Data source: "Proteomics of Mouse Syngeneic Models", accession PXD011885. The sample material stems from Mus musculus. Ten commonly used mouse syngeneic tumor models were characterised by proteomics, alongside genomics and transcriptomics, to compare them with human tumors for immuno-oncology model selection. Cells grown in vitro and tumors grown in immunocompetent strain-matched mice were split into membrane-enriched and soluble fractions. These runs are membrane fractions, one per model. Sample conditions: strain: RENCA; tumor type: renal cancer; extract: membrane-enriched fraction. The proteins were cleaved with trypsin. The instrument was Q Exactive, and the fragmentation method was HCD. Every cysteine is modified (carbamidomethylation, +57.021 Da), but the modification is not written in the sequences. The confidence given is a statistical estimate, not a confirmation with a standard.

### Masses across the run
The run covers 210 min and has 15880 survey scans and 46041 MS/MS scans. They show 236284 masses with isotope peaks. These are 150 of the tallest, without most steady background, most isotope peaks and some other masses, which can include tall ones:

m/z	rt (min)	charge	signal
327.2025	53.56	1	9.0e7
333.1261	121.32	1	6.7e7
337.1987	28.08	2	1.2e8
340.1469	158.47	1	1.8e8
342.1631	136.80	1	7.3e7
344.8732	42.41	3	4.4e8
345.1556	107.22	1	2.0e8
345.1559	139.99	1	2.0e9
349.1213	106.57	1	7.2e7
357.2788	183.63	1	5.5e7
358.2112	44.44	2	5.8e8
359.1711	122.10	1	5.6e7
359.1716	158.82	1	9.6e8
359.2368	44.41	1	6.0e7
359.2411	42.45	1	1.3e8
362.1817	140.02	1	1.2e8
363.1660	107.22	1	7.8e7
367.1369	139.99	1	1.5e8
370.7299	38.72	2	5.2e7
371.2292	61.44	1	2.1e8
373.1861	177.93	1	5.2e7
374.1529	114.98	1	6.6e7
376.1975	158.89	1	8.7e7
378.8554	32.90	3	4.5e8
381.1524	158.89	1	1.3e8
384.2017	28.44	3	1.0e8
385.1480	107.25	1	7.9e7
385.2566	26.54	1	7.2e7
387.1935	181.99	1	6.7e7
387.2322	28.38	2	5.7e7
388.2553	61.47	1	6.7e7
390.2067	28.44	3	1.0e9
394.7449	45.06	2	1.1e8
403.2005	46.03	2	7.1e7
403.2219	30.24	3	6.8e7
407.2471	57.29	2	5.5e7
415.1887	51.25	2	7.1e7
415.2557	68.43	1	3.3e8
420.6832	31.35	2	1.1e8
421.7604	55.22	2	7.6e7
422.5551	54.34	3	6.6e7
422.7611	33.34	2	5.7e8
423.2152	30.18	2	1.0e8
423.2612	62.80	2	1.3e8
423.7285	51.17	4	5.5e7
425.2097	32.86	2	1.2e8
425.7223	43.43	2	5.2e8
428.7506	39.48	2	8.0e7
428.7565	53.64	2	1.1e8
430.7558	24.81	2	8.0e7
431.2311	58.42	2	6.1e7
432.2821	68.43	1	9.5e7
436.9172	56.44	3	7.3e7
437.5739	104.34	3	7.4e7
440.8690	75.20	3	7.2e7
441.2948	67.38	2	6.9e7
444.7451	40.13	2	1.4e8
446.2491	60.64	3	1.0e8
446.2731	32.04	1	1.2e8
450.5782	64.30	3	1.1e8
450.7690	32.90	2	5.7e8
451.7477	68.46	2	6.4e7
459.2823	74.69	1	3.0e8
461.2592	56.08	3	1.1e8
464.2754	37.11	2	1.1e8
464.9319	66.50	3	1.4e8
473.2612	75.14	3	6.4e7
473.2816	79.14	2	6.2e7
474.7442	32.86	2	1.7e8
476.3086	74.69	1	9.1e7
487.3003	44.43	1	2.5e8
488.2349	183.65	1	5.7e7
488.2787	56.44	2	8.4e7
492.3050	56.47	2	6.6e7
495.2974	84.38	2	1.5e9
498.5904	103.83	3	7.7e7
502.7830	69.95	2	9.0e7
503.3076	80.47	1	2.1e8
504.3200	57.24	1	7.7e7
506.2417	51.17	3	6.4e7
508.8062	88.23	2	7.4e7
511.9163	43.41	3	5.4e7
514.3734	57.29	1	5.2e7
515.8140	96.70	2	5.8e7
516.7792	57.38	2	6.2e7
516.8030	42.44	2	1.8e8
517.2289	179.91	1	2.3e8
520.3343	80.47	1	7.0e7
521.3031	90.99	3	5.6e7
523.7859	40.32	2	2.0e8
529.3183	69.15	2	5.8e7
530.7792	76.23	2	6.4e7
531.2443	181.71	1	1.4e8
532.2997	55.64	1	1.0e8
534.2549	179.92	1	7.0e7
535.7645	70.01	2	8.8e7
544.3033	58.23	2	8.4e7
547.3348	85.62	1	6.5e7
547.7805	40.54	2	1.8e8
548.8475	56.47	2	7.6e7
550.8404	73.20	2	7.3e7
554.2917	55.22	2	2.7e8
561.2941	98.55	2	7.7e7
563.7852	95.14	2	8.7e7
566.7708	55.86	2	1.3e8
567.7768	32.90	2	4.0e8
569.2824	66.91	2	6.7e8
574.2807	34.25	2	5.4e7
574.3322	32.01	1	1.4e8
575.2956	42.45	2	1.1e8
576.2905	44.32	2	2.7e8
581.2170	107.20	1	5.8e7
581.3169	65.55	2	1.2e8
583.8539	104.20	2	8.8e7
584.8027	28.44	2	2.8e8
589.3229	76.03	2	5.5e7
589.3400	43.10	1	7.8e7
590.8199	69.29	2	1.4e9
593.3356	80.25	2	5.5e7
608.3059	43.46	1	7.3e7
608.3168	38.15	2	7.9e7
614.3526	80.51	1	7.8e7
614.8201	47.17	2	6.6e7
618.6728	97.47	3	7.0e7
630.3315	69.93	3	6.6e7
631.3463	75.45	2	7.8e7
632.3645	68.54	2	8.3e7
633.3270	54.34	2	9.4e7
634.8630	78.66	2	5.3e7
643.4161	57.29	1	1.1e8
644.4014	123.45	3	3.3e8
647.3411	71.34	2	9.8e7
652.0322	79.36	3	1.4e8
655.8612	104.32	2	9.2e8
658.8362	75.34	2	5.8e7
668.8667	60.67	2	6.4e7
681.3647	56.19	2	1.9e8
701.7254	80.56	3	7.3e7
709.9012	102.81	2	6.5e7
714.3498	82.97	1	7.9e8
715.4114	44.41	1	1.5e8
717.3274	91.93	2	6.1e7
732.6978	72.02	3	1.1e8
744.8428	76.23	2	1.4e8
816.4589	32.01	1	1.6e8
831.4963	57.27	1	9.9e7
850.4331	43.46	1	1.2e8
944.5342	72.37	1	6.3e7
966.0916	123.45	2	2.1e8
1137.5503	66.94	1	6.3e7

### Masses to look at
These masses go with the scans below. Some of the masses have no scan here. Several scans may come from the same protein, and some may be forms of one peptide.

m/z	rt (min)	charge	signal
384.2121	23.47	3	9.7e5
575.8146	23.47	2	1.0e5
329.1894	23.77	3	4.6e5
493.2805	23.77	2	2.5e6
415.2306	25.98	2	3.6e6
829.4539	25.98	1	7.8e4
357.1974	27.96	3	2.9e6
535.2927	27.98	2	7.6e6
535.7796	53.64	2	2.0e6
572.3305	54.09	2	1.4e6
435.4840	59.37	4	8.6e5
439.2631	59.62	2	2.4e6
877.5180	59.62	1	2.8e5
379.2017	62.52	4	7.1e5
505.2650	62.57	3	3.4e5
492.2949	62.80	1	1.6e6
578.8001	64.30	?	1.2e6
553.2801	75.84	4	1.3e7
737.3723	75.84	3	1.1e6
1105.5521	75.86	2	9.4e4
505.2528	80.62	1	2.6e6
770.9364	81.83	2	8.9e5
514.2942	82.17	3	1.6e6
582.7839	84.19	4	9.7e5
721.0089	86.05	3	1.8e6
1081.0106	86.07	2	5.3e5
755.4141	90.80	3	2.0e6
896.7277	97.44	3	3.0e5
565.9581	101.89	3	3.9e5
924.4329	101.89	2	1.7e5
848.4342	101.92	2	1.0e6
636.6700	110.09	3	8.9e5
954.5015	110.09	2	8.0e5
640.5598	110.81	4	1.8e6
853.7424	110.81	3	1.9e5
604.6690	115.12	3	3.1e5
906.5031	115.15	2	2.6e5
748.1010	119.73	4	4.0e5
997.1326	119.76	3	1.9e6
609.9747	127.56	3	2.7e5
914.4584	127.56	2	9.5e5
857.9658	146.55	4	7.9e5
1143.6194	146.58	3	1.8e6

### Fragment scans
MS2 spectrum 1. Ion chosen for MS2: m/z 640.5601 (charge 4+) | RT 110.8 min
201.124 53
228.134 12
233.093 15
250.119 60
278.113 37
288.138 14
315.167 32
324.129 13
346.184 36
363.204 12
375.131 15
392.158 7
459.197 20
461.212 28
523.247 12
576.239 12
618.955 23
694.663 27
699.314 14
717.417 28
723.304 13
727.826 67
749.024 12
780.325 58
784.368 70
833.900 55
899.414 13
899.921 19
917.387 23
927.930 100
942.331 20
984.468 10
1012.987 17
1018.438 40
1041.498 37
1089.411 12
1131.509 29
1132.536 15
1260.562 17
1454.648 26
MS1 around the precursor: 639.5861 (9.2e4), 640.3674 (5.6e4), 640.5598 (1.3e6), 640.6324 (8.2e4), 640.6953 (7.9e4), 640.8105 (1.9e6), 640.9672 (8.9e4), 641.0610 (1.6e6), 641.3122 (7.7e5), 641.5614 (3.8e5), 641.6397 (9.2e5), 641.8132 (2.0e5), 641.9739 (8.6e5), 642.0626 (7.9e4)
Candidates, best first:
1. SLNFGGIGM(+15.99)VIGHEITHGFDDNGR (99%)
From: Membrane metallo-endopeptidase-like 1 (Mmel1, Q9JLI3)
Ions assigned:
  346.184 y3
  461.212 y4
  576.239 y5
  723.304 y6
  780.325 y7
  917.387 y8
  459.197 y8(2+)
  1018.438 y9
  1260.562 y11
  699.314 y12(2+)
  1454.648 y13
  727.826 y13(2+)
  784.368 y14(2+)
  523.247 y14(3+)
  833.900 y15(2+)
  749.024 y21(3+)
  201.124 b2
  315.167 b3
  1041.498 b20-NH3(2+)
  228.134 int. LN
  324.129 int. GHE

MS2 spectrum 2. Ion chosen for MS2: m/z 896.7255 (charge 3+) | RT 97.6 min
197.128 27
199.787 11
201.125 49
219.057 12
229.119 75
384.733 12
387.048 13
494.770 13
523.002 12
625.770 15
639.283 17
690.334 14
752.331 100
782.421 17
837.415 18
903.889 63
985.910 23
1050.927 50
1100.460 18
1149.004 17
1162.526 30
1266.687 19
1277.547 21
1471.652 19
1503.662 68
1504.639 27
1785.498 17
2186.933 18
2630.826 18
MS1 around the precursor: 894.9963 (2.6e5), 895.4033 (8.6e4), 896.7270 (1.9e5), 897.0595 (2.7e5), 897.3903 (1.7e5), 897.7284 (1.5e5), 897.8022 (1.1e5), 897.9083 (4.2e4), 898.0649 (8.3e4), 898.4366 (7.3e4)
Candidates, best first:
1. VEYPVMYSTDPEN(+0.98)GHMFNCIQR (90%)
From: Glutathione S-transferase 3, mitochondrial (Mgst3, Q9CPU4)
Ions assigned:
  690.334 y5
  837.415 y6
  1162.526 y9
  1277.547 y10
  639.283 y10(2+)
  1503.662 y12
  752.331 y12(2+)
  903.889 y15(2+)
  1050.927 y17(2+)
  1100.460 y18(2+)
  1149.004 y19(2+)
  229.119 b2
  201.125 a2
  197.128 int. PV

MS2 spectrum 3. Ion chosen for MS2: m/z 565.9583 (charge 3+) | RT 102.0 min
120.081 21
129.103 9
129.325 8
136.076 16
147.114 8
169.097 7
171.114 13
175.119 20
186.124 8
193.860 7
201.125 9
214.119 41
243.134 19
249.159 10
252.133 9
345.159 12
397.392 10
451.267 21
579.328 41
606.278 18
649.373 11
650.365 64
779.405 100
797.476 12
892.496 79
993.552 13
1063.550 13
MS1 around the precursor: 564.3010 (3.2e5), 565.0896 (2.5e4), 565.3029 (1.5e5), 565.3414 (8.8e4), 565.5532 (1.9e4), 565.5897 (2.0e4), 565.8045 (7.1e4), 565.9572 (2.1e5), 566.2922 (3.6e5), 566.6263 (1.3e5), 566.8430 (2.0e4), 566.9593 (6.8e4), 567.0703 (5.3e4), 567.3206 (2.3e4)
Candidates, best first:
1. VNMFNPTLEAQYIR (99%)
From: a variant or close relative of Lactadherin (Mfge8, P21956)
Ions assigned:
  175.119 y1
  451.267 y3
  579.328 y4
  650.365 y5
  779.405 y6
  892.496 y7
  993.552 y8
  214.119 b2
  345.159 b3
  606.278 b5
  186.124 a2
  243.134 int. LE
  120.081 F immonium
  136.076 Y immonium

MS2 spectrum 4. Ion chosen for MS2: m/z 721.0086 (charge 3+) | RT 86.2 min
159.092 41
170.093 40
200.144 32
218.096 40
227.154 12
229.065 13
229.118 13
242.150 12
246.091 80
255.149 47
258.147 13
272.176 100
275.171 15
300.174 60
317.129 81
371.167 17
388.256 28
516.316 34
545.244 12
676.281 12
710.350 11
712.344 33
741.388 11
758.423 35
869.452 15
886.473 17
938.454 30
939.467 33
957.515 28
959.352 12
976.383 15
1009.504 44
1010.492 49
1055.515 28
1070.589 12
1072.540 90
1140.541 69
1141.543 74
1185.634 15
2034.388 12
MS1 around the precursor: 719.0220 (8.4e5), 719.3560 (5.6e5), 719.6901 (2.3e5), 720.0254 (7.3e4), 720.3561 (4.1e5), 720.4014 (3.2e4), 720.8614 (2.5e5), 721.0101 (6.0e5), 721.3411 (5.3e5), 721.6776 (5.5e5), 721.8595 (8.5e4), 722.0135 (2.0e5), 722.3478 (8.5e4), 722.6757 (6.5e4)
Candidates, best first:
1. NMALDMGNEIDAQNQQIQK (99%)
From: Synaptosomal-associated protein 23 (Snap23, O09044)
Ions assigned:
  275.171 y2
  388.256 y3
  516.316 y4
  758.423 y6
  886.473 y7
  957.515 y8
  1072.540 y9
  1185.634 y10
  246.091 b2
  317.129 b3
  545.244 b5
  676.281 b6
  976.383 b9
  258.147 y2-NH3
  741.388 y6-NH3
  869.452 y7-NH3
  1055.515 y9-NH3
  229.065 b2-NH3
  959.352 b9-NH3
  218.096 a2
  229.118 int. LD
  242.150 int. QI
  371.167 int. QNQ

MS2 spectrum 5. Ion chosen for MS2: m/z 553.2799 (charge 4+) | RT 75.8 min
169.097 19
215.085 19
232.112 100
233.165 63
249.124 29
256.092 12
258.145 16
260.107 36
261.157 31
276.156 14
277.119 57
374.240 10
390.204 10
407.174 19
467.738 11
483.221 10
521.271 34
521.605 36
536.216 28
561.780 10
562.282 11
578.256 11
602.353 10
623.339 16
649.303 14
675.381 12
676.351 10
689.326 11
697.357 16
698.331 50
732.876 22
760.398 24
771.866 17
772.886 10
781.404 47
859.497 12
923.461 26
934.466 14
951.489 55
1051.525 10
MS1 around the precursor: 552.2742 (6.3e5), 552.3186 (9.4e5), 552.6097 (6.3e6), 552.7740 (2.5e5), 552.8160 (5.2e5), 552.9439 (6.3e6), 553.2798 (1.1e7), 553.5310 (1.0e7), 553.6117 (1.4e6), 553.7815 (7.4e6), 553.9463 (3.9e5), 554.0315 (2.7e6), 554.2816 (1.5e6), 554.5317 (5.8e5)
Candidates, best first:
1. CVFELPAENAKPHDVEINK (99%)
From: Vesicle-associated membrane protein-associated protein B (Vapb, Q9QY76)
Ions assigned:
  261.157 y2
  374.240 y3
  602.353 y5
  951.489 y8
  697.357 y12(2+)
  732.876 y13(2+)
  781.404 y14(2+)
  521.271 y14(3+)
  260.107 b2
  407.174 b3
  536.216 b4
  649.303 b5
  934.466 y8-NH3
  467.738 y8-NH3(2+)
  772.886 y14-NH3(2+)
  232.112 a2
  169.097 int. PA
  249.124 int. FE-CO
  277.119 int. FE
  390.204 int. FEL
  483.221 int. PAENA
  578.256 int. PHDVE
  521.605 y14(3+) isotope

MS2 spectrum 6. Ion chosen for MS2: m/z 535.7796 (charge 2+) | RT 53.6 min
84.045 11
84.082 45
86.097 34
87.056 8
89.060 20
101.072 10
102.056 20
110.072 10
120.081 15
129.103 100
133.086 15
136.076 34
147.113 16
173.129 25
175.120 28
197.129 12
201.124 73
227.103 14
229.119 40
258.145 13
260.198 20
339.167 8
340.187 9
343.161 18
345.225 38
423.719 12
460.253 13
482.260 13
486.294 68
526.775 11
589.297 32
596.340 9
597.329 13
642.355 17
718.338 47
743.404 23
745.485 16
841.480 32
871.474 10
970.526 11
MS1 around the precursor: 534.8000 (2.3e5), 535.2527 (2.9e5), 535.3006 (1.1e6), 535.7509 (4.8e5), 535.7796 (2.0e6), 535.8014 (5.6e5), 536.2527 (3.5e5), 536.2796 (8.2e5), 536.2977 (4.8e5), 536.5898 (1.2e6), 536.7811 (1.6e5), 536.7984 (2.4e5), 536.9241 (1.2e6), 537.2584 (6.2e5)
Candidates, best first:
1. (-17.03)-QLKEEDGLR (99%)
From: Vesicle-associated membrane protein-associated protein B (Vapb, Q9QY76)
Ions assigned:
  175.120 y1
  345.225 y3
  460.253 y4
  589.297 y5
  718.338 y6
  423.719 y7(2+)
  482.260 b4
  84.045 a1
  197.129 a2
  526.775 parent-H2O(2+)
  84.082 K-NH3 immonium
  86.097 L/I immonium
  101.072 Q immonium
  102.056 E immonium

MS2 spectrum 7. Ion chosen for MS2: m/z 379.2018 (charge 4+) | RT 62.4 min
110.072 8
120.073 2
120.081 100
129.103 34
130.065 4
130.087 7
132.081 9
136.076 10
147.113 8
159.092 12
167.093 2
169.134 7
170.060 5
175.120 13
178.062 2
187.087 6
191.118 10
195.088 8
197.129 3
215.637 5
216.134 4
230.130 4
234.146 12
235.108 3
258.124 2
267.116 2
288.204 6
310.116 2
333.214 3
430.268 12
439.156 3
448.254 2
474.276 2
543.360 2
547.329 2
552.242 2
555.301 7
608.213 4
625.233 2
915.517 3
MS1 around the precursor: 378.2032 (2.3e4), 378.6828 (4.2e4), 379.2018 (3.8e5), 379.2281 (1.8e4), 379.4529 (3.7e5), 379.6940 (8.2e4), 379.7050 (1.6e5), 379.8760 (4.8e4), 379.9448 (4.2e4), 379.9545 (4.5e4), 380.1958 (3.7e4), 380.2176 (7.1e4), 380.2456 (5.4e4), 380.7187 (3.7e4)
Candidates, best first:
1. FAWGHDELKPVSK (99%)
From: Endoplasmic reticulum mannosyl-oligosaccharide 1,2-alpha-mannosidase (Man1b1, A2AJ15)
Ions assigned:
  147.113 y1
  234.146 y2
  333.214 y3
  430.268 y4
  215.637 y4(2+)
  915.517 y8
  555.301 y10(2+)
  129.103 y1-H2O
  130.087 y1-NH3
  216.134 y2-H2O
  191.118 a2
  167.093 int. GH-CO
  169.134 int. PV-CO
  195.088 int. GH
  197.129 int. PV
  230.130 int. AW-CO
  258.124 int. AW
  310.116 int. GHD
  439.156 int. GHDE
  110.072 H immonium
  120.081 F immonium
  159.092 W immonium

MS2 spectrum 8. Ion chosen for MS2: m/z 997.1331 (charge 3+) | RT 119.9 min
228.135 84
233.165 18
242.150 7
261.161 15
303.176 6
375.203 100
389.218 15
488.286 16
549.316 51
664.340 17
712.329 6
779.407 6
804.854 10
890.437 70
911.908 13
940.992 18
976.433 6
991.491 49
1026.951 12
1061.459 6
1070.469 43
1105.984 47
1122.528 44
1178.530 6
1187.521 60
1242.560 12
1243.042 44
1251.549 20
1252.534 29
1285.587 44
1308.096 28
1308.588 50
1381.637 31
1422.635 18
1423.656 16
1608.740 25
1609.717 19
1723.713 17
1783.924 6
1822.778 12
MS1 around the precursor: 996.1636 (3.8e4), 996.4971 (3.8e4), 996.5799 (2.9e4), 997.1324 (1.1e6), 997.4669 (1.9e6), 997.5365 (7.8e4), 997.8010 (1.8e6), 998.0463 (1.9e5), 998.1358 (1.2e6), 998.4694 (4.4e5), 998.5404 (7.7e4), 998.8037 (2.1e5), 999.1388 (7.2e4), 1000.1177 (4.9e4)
Candidates, best first:
1. NIFLQYASTEVDGEHYMTPEDFVQR (99%)
From: Electrogenic aspartate/glutamate antiporter SLC25A12, mitochondrial (Slc25a12, Q8BH59)
Ions assigned:
  303.176 y2
  549.316 y4
  664.340 y5
  890.437 y7
  991.491 y8
  1122.528 y9
  1285.587 y10
  1422.635 y11
  804.854 y13(2+)
  1723.713 y14
  1822.778 y15
  911.908 y15(2+)
  976.433 y16(2+)
  1026.951 y17(2+)
  1070.469 y18(2+)
  1105.984 y19(2+)
  1187.521 y20(2+)
  1251.549 y21(2+)
  1308.096 y22(2+)
  228.135 b2
  375.203 b3
  488.286 b4
  779.407 b6
  1061.459 y18-H2O(2+)
  1178.530 y20-H2O(2+)
  1242.560 y21-H2O(2+)
  1243.042 y21-NH3(2+)
  233.165 int. IF-CO
  242.150 int. LQ
  261.161 int. IF
  389.218 int. FLQ
  1308.588 y22(2+) isotope

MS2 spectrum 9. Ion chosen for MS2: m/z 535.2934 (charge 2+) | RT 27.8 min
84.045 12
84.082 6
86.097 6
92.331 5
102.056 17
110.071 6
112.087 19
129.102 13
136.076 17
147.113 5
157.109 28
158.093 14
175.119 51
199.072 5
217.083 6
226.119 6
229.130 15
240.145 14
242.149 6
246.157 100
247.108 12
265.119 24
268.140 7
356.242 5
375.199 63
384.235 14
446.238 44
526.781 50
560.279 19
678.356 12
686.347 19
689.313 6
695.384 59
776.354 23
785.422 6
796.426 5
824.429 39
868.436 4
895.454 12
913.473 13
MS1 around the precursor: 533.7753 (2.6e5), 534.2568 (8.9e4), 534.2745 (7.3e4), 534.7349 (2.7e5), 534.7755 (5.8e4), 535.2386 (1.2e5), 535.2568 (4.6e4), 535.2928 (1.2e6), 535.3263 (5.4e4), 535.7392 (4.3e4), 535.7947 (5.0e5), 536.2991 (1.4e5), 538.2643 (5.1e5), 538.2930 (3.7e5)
Candidates, best first:
1. RQVPVDEAR (99%)
From: Ras-related protein Ral-B (Ralb, Q9JIW9)
Ions assigned:
  175.119 y1
  246.157 y2
  375.199 y3
  686.347 y6
  785.422 y7
  913.473 y8
  384.235 b3
  695.384 b6
  824.429 b7
  895.454 b8
  157.109 y1-H2O
  158.093 y1-NH3
  229.130 y2-NH3
  268.140 b2-NH3
  678.356 b6-NH3
  356.242 a3
  796.426 a7
  526.781 parent-NH3(2+)
  84.045 E-H2O immonium
  102.056 E immonium
  112.087 R-NH3 immonium

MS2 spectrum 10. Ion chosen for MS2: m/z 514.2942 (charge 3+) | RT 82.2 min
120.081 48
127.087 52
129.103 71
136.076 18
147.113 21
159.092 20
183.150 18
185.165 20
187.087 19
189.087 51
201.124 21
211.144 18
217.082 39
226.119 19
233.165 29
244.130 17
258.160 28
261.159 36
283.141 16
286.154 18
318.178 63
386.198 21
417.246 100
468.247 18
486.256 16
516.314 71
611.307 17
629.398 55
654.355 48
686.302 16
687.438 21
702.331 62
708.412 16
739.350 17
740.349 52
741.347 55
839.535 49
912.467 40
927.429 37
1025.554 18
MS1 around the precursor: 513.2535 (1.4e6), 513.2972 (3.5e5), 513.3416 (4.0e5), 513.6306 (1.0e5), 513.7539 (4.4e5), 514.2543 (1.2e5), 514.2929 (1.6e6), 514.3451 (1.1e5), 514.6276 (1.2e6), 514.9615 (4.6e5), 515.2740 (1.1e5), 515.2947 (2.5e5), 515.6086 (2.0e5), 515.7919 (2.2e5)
Candidates, best first:
1. SEEDKIPLLVVGNK (99%)
From: Ras-related protein Ral-B (Ralb, Q9JIW9)
Ions assigned:
  147.113 y1
  261.159 y2
  318.178 y3
  417.246 y4
  516.314 y5
  629.398 y6
  839.535 y8
  217.082 b2
  702.331 b6
  912.467 b8
  1025.554 b9
  129.103 y1-H2O
  244.130 y2-NH3
  189.087 a2
  183.150 int. IP-CO
  211.144 int. IP
  486.256 int. EDKI

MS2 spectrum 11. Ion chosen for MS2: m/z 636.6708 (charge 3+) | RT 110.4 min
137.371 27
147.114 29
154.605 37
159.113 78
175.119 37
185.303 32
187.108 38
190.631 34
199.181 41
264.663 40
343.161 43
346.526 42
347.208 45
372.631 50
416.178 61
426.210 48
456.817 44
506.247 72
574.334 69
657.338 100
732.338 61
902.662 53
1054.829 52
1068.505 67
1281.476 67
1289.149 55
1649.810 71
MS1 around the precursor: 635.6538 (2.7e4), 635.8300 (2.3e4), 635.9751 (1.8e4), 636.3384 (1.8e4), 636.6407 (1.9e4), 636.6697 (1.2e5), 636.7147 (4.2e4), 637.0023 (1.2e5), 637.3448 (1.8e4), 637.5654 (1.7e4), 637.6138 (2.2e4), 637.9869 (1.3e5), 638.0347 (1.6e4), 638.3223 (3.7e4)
Candidates, best first:
1. SVNDIVVLGPEQFYATR (90%)
From: Serum paraoxonase/lactonase 3 (Pon3, Q62087)
Ions assigned:
  175.119 y1
  347.208 y3
  657.338 y5
  506.247 y8(2+)
  1068.505 y9
  187.108 b2
  416.178 b4
  159.113 a2
  343.161 int. NDI

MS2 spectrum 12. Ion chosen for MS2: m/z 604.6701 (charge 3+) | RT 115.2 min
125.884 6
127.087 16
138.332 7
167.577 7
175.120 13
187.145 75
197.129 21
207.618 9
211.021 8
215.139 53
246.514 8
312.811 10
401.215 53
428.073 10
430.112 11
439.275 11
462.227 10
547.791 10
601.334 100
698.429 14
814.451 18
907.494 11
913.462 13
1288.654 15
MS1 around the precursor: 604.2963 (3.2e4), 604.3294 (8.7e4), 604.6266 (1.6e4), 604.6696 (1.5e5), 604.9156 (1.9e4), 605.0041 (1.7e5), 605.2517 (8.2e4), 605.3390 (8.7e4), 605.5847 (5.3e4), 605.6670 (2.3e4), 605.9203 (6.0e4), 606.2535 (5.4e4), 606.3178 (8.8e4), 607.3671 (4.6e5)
Candidates, best first:
1. TLLPVPTFENVSIPER (90%)
From: Large ribosomal subunit protein uL16m (Mrpl16, Q99N93)
Ions assigned:
  175.120 y1
  401.215 y3
  601.334 y5
  814.451 y7
  1288.654 y11
  215.139 b2
  197.129 b2-H2O
  187.145 a2

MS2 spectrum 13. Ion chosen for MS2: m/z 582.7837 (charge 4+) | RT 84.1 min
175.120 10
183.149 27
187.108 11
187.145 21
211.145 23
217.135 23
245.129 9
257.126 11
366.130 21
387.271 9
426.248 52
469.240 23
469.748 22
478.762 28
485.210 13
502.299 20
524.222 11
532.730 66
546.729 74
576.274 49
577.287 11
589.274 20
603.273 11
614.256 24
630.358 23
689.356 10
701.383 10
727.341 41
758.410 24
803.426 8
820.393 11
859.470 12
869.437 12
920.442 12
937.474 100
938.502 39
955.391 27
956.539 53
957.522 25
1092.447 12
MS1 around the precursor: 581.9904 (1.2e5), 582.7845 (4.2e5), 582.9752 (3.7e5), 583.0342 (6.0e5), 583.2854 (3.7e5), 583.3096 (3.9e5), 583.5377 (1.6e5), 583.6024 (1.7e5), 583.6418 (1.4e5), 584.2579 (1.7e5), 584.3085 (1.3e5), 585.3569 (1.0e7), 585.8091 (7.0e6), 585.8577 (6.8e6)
Candidates, best first:
1. SVPFADGHTDNHLPLLENNTH (90%)
From: Endoplasmic reticulum-Golgi intermediate compartment protein 2 (Ergic2, Q9CR89)
Ions assigned:
  257.126 y2
  485.210 y4
  614.256 y5
  727.341 y6
  937.474 y8
  469.240 y8(2+)
  187.108 b2
  920.442 y8-NH3
Probable second peptide in the scan: IAQSDYIPTQQDVLR [z=3] - y1 175.120, y3 387.271, y4 502.299, y5 630.358, y7 859.470

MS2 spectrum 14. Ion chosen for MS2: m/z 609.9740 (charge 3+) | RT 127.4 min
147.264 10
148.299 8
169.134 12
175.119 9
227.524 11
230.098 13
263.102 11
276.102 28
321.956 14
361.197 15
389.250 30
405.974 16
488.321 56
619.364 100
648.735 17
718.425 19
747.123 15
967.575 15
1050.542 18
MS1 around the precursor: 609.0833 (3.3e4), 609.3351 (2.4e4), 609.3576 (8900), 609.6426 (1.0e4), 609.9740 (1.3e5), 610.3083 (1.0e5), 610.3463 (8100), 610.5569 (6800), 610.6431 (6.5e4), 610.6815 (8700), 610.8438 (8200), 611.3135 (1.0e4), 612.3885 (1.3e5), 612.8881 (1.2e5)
Candidates, best first:
1. SGMISGLDFSDVMVTIR (90%)
From: Electrogenic aspartate/glutamate antiporter SLC25A12, mitochondrial (Slc25a12, Q8BH59)
Ions assigned:
  175.119 y1
  389.250 y3
  488.321 y4
  619.364 y5
  718.425 y6
  276.102 b3
  1050.542 y9-NH3
  263.102 int. DF

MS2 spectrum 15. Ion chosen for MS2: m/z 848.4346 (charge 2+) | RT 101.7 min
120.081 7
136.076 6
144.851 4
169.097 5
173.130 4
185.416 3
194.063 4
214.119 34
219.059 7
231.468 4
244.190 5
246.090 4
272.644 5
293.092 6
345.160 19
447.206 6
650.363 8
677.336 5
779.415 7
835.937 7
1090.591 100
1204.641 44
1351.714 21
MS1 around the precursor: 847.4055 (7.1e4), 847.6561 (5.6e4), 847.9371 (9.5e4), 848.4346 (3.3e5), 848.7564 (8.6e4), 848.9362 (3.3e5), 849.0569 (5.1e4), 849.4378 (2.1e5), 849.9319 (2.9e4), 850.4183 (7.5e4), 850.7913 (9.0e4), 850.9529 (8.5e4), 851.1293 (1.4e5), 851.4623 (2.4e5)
Same neutral mass as scan 3, in a different charge state and at about the same time. Shared peaks include that scan's b2, b3, y5 and y6.
Candidates, best first:
1. VNMFNPTLEAQYIR (90%)
From: a variant or close relative of Lactadherin (Mfge8, P21956)
Ions assigned:
  650.363 y5
  779.415 y6
  1090.591 y9
  1204.641 y10
  1351.714 y11
  214.119 b2
  345.160 b3
  246.090 int. NM
  120.081 F immonium
  136.076 Y immonium

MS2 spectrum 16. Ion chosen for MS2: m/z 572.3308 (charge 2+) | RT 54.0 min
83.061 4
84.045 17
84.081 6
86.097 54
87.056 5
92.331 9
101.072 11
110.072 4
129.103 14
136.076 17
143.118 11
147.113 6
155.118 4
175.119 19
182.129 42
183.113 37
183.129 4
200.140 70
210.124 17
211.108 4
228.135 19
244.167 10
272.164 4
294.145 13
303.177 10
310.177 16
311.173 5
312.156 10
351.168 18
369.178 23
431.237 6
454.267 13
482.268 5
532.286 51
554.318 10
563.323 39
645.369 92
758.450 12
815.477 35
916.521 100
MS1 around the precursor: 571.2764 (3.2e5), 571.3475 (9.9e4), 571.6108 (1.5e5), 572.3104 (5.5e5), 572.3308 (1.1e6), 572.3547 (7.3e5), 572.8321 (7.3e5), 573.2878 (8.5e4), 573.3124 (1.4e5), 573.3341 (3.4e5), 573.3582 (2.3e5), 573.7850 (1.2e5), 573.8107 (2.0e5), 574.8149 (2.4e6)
Candidates, best first:
1. QVTGIITQGAR (99%)
From: Lactadherin (Mfge8, P21956)
Ions assigned:
  175.119 y1
  303.177 y3
  431.237 y4
  532.286 y5
  645.369 y6
  758.450 y7
  815.477 y8
  916.521 y9
  228.135 b2
  210.124 b2-H2O
  211.108 b2-NH3
  311.173 b3-H2O
  312.156 b3-NH3
  369.178 b4-NH3
  482.268 b5-NH3
  101.072 a1
  200.140 a2
  563.323 parent-H2O(2+)
  84.045 Q-NH3 immonium
  86.097 L/I immonium

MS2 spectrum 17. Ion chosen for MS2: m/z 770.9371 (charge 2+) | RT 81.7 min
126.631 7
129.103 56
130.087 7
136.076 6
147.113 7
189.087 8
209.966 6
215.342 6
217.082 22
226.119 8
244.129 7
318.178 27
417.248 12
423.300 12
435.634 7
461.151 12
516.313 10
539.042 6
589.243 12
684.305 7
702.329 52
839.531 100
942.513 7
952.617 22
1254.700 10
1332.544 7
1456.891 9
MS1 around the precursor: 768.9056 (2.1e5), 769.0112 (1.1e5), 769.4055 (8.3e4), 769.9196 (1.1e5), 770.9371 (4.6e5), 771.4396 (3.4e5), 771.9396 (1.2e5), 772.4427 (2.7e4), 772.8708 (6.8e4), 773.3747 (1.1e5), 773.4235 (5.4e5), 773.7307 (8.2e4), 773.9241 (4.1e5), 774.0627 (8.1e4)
Same neutral mass as scan 10, in a different charge state and at about the same time. The peaks in common include scan 10's b2, b6, y1, y3, y4, y5 and y8.
Candidates, best first:
1. SEEDKIPLLVVGNK (99%)
From: Ras-related protein Ral-B (Ralb, Q9JIW9)
Ions assigned:
  147.113 y1
  318.178 y3
  417.248 y4
  516.313 y5
  839.531 y8
  952.617 y9
  217.082 b2
  461.151 b4
  589.243 b5
  702.329 b6
  129.103 y1-H2O
  130.087 y1-NH3
  244.129 y2-NH3
  189.087 a2
  423.300 int. PLLV

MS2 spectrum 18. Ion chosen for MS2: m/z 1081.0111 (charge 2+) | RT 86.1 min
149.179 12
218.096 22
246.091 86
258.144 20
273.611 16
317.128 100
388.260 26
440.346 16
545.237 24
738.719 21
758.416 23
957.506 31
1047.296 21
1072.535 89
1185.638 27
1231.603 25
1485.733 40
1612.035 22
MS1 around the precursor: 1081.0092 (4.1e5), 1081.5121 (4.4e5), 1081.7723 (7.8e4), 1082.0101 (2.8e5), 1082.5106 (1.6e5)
The same neutral mass as scan 4, in a different charge state and at about the same time. Recurring here: that scan's b2, b3, b5, y3, y6, y8, y9 and y10.
Candidates, best first:
1. NMALDMGNEIDAQNQQIQK (99%)
From: Synaptosomal-associated protein 23 (Snap23, O09044)
Ions assigned:
  388.260 y3
  758.416 y6
  957.506 y8
  1072.535 y9
  1185.638 y10
  1485.733 y13
  246.091 b2
  317.128 b3
  545.237 b5
  258.144 y2-NH3
  218.096 a2

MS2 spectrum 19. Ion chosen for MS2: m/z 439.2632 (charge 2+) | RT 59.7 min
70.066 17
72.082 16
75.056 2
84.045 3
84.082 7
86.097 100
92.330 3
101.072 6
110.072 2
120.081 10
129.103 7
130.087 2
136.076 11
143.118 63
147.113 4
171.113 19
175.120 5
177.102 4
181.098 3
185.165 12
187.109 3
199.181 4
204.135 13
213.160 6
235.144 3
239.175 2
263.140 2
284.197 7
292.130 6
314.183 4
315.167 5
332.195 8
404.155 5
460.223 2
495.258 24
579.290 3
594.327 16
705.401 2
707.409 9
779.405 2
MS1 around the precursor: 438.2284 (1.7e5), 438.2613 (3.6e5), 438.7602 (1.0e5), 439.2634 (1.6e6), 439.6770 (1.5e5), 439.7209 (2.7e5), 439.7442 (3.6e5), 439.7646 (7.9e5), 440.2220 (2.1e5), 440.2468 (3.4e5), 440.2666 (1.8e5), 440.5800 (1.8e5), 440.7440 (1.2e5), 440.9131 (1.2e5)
Candidates, best first:
1. LGLKFDGK (95%)
From: Ubiquitin thioesterase otulin (Otulin, Q3UCV8)
Ions assigned:
  147.113 y1
  204.135 y2
  594.327 y5
  707.409 y6
  171.113 b2
  284.197 b3
  129.103 y1-H2O
  130.087 y1-NH3
  187.109 y2-NH3
  143.118 a2
  84.082 K-NH3 immonium
  86.097 L/I immonium
  120.081 F immonium

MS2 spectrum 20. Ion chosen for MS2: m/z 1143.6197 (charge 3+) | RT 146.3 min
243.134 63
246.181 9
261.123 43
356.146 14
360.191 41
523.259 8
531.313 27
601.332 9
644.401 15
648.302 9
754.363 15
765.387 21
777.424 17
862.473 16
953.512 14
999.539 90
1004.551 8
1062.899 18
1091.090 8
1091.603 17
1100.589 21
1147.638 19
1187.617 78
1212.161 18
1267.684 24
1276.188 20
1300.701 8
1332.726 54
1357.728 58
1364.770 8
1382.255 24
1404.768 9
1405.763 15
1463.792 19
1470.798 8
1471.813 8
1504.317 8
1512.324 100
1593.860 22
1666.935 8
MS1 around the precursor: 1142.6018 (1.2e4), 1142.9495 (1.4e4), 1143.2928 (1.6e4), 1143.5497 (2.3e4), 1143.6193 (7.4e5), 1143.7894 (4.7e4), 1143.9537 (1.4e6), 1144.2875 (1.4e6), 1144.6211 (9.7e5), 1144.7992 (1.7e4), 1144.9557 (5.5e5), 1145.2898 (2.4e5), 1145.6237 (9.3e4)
Candidates, best first:
1. EIYPYVIQELRPTLNELGISTPEELGLDKV (99%)
From: Cytochrome c oxidase subunit 5A, mitochondrial (Cox5a, P12787)
Ions assigned:
  246.181 y2
  531.313 y5
  644.401 y6
  999.539 y9
  1100.589 y10
  1187.617 y11
  1300.701 y12
  1357.728 y13
  1470.798 y14
  1091.090 y20(2+)
  1147.638 y21(2+)
  1212.161 y22(2+)
  1276.188 y23(2+)
  1332.726 y24(2+)
  1382.255 y25(2+)
  1463.792 y26(2+)
  1512.324 y27(2+)
  1593.860 y28(2+)
  1062.899 y28(3+)
  243.134 b2
  765.387 b6
  1404.768 b11
  1267.684 y23-NH3(2+)
  648.302 b5-H2O
  261.123 int. YP
  356.146 int. PEE
  360.191 int. PYV
  523.259 int. YPYV
  601.332 int. PYVIQ
  1471.813 y14 isotope

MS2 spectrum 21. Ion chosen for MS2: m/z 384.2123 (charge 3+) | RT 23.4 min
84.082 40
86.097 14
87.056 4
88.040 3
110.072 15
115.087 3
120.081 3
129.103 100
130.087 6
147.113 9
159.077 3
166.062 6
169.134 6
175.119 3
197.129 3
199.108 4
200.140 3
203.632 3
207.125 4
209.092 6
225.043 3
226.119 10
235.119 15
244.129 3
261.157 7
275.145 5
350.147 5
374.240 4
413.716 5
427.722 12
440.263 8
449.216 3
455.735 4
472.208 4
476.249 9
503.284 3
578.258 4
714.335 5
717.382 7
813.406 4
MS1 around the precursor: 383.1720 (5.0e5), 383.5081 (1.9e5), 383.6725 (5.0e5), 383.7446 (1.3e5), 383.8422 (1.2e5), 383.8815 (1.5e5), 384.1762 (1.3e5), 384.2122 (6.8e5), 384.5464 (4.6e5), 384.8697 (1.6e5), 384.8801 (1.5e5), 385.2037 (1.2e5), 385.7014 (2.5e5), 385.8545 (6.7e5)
Candidates, best first:
1. AKPHDVEINK (99%)
From: Vesicle-associated membrane protein-associated protein B (Vapb, Q9QY76)
Ions assigned:
  147.113 y1
  261.157 y2
  374.240 y3
  503.284 y4
  717.382 y6
  427.722 y7(2+)
  476.249 y8(2+)
  200.140 b2
  275.145 b5(2+)
  129.103 y1-H2O
  130.087 y1-NH3
  244.129 y2-NH3
  350.147 int. PHD
  449.216 int. PHDV
  578.258 int. PHDVE
  84.082 K-NH3 immonium
  86.097 L/I immonium
  87.056 N immonium
  88.040 D immonium
  110.072 H immonium

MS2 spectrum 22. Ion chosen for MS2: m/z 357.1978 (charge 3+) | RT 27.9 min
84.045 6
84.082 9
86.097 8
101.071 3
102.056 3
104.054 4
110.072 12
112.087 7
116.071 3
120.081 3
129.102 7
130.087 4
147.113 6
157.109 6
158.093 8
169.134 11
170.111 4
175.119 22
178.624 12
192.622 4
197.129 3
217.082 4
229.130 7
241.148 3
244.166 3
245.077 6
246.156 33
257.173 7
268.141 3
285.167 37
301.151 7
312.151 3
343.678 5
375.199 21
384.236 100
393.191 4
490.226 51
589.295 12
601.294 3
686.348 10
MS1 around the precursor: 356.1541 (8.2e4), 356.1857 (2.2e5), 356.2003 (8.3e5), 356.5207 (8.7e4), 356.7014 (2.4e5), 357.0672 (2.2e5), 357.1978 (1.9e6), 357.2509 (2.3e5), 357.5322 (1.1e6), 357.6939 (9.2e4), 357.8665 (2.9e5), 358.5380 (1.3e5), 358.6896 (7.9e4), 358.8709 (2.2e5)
The same neutral mass as scan 9, at another charge and at about the same time. Recurring here: that scan's b3, y1, y2, y3 and y6.
Candidates, best first:
1. RQVPVDEAR (99%)
From: Ras-related protein Ral-B (Ralb, Q9JIW9)
Ions assigned:
  175.119 y1
  246.156 y2
  375.199 y3
  490.226 y4
  589.295 y5
  686.348 y6
  343.678 y6(2+)
  285.167 b2
  384.236 b3
  192.622 b3(2+)
  241.148 b4(2+)
  157.109 y1-H2O
  158.093 y1-NH3
  229.130 y2-NH3
  268.141 b2-NH3
  257.173 a2
  169.134 int. VP-CO
  197.129 int. VP
  217.082 int. DE-CO
  245.077 int. DE
  84.045 E-H2O immonium
  101.071 Q immonium
  102.056 E immonium
  112.087 R-NH3 immonium

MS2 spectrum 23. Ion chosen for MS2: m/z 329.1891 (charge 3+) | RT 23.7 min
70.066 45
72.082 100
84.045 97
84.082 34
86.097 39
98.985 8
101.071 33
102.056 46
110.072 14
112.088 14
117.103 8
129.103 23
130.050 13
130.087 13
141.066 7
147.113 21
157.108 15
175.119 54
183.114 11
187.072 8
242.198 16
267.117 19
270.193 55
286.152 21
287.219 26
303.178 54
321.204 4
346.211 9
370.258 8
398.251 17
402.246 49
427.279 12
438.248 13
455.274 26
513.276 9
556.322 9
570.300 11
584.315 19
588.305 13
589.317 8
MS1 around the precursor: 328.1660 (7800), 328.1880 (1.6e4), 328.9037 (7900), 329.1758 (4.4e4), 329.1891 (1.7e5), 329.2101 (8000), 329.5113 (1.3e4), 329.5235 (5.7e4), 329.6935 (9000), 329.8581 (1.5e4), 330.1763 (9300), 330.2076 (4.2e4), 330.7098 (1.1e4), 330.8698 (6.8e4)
Candidates, best first:
1. RLQGEVQR (90%)
From: Vesicle-associated membrane protein-associated protein B (Vapb, Q9QY76)
Ions assigned:
  175.119 y1
  303.178 y2
  402.246 y3
  588.305 y5
  270.193 b2
  398.251 b3
  455.274 b4
  584.315 b5
  157.108 y1-H2O
  286.152 y2-NH3
  513.276 y4-H2O
  570.300 y5-H2O
  438.248 b4-NH3
  242.198 a2
  370.258 a3
  427.279 a4
  556.322 a5
  187.072 int. GE
  72.082 V immonium
  84.045 E-H2O immonium
  86.097 L/I immonium
  101.071 Q immonium
  102.056 E immonium
  112.088 R-NH3 immonium

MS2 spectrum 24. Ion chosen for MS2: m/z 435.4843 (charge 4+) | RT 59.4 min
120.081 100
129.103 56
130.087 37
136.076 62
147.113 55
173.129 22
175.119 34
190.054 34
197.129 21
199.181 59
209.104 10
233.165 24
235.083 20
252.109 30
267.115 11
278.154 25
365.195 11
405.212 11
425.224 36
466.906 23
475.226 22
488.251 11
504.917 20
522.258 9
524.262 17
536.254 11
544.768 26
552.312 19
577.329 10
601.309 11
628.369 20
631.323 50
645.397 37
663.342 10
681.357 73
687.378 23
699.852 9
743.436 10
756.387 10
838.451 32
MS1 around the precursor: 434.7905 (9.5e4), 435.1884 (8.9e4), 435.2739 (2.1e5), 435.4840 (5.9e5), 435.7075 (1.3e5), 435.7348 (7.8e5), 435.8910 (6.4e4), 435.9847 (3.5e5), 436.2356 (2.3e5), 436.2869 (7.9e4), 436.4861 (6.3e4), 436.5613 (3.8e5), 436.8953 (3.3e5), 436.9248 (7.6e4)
Candidates, best first:
1. IINHAAGSHGVSGIFMK (99%)
From: Endoplasmic reticulum-Golgi intermediate compartment protein 2 (Ergic2, Q9CR89)
Ions assigned:
  147.113 y1
  278.154 y2
  425.224 y3
  838.451 y8
  631.323 y13(2+)
  699.852 y14(2+)
  466.906 y14(3+)
  504.917 y15(3+)
  601.309 b13(2+)
  129.103 y1-H2O
  130.087 y1-NH3
  199.181 a2
  209.104 int. HA
  252.109 int. NH
  365.195 int. INH
  405.212 int. SGIF
  120.081 F immonium

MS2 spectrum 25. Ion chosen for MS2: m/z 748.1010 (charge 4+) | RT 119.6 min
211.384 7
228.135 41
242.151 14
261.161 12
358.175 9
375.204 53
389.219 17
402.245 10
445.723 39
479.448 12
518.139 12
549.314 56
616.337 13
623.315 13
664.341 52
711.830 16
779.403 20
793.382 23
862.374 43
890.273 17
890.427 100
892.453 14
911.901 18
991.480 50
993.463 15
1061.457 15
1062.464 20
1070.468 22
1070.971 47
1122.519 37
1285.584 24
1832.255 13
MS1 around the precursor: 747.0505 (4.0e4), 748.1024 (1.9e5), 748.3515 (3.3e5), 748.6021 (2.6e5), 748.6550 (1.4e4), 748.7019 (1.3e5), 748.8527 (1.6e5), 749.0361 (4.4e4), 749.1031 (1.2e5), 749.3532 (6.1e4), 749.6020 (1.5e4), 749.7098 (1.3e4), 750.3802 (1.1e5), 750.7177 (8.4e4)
The same neutral mass as scan 8, at another charge and at about the same time. The peaks in common include that scan's y4, y5, y7, y8, y9, y10, y15(2+) and y18(2+).
Candidates, best first:
1. NIFLQYASTEVDGEHYMTPEDFVQR (99%)
From: Electrogenic aspartate/glutamate antiporter SLC25A12, mitochondrial (Slc25a12, Q8BH59)
Ions assigned:
  402.245 y3
  549.314 y4
  664.341 y5
  793.382 y6
  890.427 y7
  445.723 y7(2+)
  991.480 y8
  1122.519 y9
  1285.584 y10
  711.830 y11(2+)
  862.374 y14(2+)
  911.901 y15(2+)
  1070.468 y18(2+)
  228.135 b2
  375.204 b3
  616.337 b5
  779.403 b6
  1061.457 y18-H2O(2+)
  358.175 b3-NH3
  242.151 int. LQ
  261.161 int. IF
  389.219 int. FLQ
  1070.971 y18(2+) isotope

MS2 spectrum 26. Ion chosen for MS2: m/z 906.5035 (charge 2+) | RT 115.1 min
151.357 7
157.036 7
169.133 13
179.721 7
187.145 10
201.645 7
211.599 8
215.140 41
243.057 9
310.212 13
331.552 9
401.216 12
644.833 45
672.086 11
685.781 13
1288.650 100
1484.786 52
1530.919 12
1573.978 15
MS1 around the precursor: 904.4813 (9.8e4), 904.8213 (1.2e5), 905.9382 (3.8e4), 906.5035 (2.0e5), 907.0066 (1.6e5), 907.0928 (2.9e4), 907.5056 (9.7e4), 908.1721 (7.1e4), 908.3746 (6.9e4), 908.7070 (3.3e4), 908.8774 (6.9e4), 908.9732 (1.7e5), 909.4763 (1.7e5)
Same neutral mass as scan 12, in a different charge state and at about the same time. The peaks in common include that scan's b2, y3 and y11.
Candidates, best first:
1. TLLPVPTFENVSIPER (90%)
From: Large ribosomal subunit protein uL16m (Mrpl16, Q99N93)
Ions assigned:
  401.216 y3
  1288.650 y11
  644.833 y11(2+)
  1484.786 y13
  215.140 b2
  310.212 b3-H2O
  187.145 a2

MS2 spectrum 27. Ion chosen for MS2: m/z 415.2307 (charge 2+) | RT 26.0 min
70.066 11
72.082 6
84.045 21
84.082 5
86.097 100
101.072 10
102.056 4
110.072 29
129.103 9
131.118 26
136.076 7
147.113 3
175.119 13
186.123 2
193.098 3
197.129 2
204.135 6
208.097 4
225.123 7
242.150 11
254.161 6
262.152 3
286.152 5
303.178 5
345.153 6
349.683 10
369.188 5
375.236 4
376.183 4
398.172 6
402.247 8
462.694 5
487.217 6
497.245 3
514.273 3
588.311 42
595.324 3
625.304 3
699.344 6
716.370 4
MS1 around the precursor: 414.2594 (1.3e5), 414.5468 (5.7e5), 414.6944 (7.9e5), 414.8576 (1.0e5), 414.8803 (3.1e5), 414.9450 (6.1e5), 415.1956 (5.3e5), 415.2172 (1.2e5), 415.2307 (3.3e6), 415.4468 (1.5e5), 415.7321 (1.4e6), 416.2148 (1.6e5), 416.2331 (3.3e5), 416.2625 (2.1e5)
Against scan 23, this peptide measures about 156.10 Da lighter. Recurring here: scan 23's y1, y2, y3 and y5. Shifted by that mass: that scan's b3 to 242.150 (b2 here).
Candidates, best first:
1. LQGEVQR (98%)
From: Vesicle-associated membrane protein-associated protein B (Vapb, Q9QY76)
Ions assigned:
  175.119 y1
  303.178 y2
  402.247 y3
  588.311 y5
  716.370 y6
  242.150 b2
  286.152 y2-NH3
  699.344 y6-NH3
  349.683 y6-H2O(2+)
  225.123 b2-NH3
  72.082 V immonium
  84.045 E-H2O immonium
  86.097 L/I immonium
  101.072 Q immonium
  102.056 E immonium
Probable second peptide in the scan: RPDQQLQGDGK [z=3] - y1 147.113, y2 204.135, b2 254.161, b3 369.188, y4 376.183, b4 497.245, b5 625.304

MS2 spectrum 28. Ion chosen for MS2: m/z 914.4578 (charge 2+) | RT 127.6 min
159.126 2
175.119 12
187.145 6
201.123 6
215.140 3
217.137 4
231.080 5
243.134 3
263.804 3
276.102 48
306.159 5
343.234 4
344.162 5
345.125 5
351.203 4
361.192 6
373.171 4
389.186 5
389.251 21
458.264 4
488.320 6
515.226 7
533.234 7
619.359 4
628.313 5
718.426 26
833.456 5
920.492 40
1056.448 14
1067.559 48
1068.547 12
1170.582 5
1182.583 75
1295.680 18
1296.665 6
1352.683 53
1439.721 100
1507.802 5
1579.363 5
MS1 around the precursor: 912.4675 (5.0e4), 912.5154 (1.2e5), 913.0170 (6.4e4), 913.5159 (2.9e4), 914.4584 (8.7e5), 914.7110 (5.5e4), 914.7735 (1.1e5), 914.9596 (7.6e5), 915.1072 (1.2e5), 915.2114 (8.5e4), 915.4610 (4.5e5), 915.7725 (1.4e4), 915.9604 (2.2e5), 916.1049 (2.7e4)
The same neutral mass as scan 14, in a different charge state and at about the same time. Shared peaks include that scan's b3, y1, y3, y4, y5 and y6.
Candidates, best first:
1. SGMISGLDFSDVMVTIR (99%)
From: Electrogenic aspartate/glutamate antiporter SLC25A12, mitochondrial (Slc25a12, Q8BH59)
Ions assigned:
  175.119 y1
  389.251 y3
  488.320 y4
  619.359 y5
  718.426 y6
  833.456 y7
  920.492 y8
  1067.559 y9
  1182.583 y10
  1295.680 y11
  1352.683 y12
  1439.721 y13
  276.102 b3
  389.186 b4
  533.234 b6
  515.226 b6-H2O
  628.313 b7-H2O
  361.192 a4
  187.145 int. TI-CO
  201.123 int. IS
  215.140 int. TI
  373.171 int. SGLD

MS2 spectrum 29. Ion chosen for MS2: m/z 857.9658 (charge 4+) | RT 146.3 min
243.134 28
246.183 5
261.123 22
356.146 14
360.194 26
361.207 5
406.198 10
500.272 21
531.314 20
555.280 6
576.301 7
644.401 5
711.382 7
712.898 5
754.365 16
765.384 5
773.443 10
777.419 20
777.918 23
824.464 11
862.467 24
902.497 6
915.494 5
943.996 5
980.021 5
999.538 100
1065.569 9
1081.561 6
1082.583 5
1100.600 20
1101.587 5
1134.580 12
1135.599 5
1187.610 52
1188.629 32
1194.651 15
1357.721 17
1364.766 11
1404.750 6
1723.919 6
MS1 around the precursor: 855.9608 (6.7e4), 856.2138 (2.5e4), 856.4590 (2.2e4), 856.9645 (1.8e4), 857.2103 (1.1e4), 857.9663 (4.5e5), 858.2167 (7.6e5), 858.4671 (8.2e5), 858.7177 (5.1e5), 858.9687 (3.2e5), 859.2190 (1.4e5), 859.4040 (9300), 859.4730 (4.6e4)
Same neutral mass as scan 20, at another charge and at about the same time. Shared peaks include scan 20's b6, b11, y2, y5, y6, y9, y11 and y13.
Candidates, best first:
1. EIYPYVIQELRPTLNELGISTPEELGLDKV (99%)
From: Cytochrome c oxidase subunit 5A, mitochondrial (Cox5a, P12787)
Ions assigned:
  246.183 y2
  361.207 y3
  531.314 y5
  644.401 y6
  773.443 y7
  999.538 y9
  500.272 y9(2+)
  1187.610 y11
  1357.721 y13
  243.134 b2
  406.198 b3
  765.384 b6
  1404.750 b11
  915.494 b15(2+)
  980.021 b16(2+)
  1082.583 y10-H2O
  261.123 int. YP
  356.146 int. PEE
  360.194 int. PYV
  555.280 int. PTLNE

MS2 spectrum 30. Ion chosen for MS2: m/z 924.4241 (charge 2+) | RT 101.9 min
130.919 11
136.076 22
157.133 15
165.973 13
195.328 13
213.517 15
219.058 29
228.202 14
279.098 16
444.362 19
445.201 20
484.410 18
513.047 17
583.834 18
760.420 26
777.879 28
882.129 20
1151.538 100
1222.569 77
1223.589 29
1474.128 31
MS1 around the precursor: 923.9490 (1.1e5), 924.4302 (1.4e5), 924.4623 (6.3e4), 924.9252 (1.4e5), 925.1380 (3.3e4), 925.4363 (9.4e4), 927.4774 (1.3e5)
Candidates, best first:
1. SSSTPYAGRMLENSGCK as its M+3 isotope (60%)
From: Pleckstrin homology-like domain family A member 1 (Phlda1, Q62392), if the peptide is right
Ions assigned:
  1222.569 y11
  1151.538 b11
  136.076 Y immonium

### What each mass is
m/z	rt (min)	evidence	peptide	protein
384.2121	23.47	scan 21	AKPHDVEINK	Vapb
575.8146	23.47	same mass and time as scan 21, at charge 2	AKPHDVEINK	Vapb
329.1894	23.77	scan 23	RLQGEVQR	Vapb
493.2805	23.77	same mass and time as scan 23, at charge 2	RLQGEVQR	Vapb
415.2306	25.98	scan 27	LQGEVQR	Vapb
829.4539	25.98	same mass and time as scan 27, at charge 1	LQGEVQR	Vapb
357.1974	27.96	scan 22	RQVPVDEAR	Ralb
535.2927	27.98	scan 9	RQVPVDEAR	Ralb
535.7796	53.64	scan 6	(-17.03)-QLKEEDGLR	Vapb
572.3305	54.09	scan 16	QVTGIITQGAR	Mfge8
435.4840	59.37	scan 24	IINHAAGSHGVSGIFMK	Ergic2
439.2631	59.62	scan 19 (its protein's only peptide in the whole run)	LGLKFDGK	Otulin (rests on one peptide)
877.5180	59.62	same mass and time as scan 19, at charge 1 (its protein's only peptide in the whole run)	LGLKFDGK	Otulin (rests on one peptide)
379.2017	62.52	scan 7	FAWGHDELKPVSK	Man1b1
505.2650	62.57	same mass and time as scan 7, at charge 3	FAWGHDELKPVSK	Man1b1
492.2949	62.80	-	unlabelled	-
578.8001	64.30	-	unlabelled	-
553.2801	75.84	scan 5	CVFELPAENAKPHDVEINK	Vapb
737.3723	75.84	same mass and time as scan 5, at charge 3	CVFELPAENAKPHDVEINK	Vapb
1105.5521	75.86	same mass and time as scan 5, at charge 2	CVFELPAENAKPHDVEINK	Vapb
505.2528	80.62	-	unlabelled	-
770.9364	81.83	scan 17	SEEDKIPLLVVGNK	Ralb
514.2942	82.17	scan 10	SEEDKIPLLVVGNK	Ralb
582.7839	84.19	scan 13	SVPFADGHTDNHLPLLENNTH	Ergic2
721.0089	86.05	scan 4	NMALDMGNEIDAQNQQIQK	Snap23
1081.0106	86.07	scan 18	NMALDMGNEIDAQNQQIQK	Snap23
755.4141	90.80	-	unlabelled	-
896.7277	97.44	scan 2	VEYPVMYSTDPEN(+0.98)GHMFNCIQR	Mgst3
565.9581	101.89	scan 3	VNMFNPTLEAQYIR	a variant or close relative of Mfge8
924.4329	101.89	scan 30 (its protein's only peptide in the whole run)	SSSTPYAGRMLENSGCK as its M+3 isotope (uncertain)	Phlda1, if the peptide is right (rests on one peptide)
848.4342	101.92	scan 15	VNMFNPTLEAQYIR	a variant or close relative of Mfge8
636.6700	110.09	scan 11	SVNDIVVLGPEQFYATR	Pon3
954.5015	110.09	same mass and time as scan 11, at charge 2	SVNDIVVLGPEQFYATR	Pon3
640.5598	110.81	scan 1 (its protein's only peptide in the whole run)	SLNFGGIGM(+15.99)VIGHEITHGFDDNGR	Mmel1 (rests on one peptide)
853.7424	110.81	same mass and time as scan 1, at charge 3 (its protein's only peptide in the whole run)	SLNFGGIGM(+15.99)VIGHEITHGFDDNGR	Mmel1 (rests on one peptide)
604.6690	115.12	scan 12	TLLPVPTFENVSIPER	Mrpl16
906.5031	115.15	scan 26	TLLPVPTFENVSIPER	Mrpl16
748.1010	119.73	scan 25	NIFLQYASTEVDGEHYMTPEDFVQR	Slc25a12
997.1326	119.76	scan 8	NIFLQYASTEVDGEHYMTPEDFVQR	Slc25a12
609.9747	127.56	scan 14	SGMISGLDFSDVMVTIR	Slc25a12
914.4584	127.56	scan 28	SGMISGLDFSDVMVTIR	Slc25a12
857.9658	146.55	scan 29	EIYPYVIQELRPTLNELGISTPEELGLDKV	Cox5a
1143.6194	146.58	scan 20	EIYPYVIQELRPTLNELGISTPEELGLDKV	Cox5a

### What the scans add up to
- Scans 3, 15 and 16: 2 peptides of Lactadherin (Mfge8, P21956) or of its close relatives.
- Scans 5, 6, 21, 23 and 27: 5 peptides of Vesicle-associated membrane protein-associated protein B (Vapb, Q9QY76). These scans cover residues 121-139, 175-182 and 189-197 of its 243 residues.
- Scans 8, 14, 25 and 28: 2 peptides of Electrogenic aspartate/glutamate antiporter SLC25A12, mitochondrial (Slc25a12, Q8BH59). These scans cover residues 18-42 and 174-190 of its 677 residues.
- Scans 9, 10, 17 and 22: 2 peptides of Ras-related protein Ral-B (Ralb, Q9JIW9). These scans cover residues 116-129 and 136-144 of its 206 residues.
- Scans 13 and 24: 2 peptides of Endoplasmic reticulum-Golgi intermediate compartment protein 2 (Ergic2, Q9CR89). These scans cover residues 278-294 and 357-377 of its 377 residues.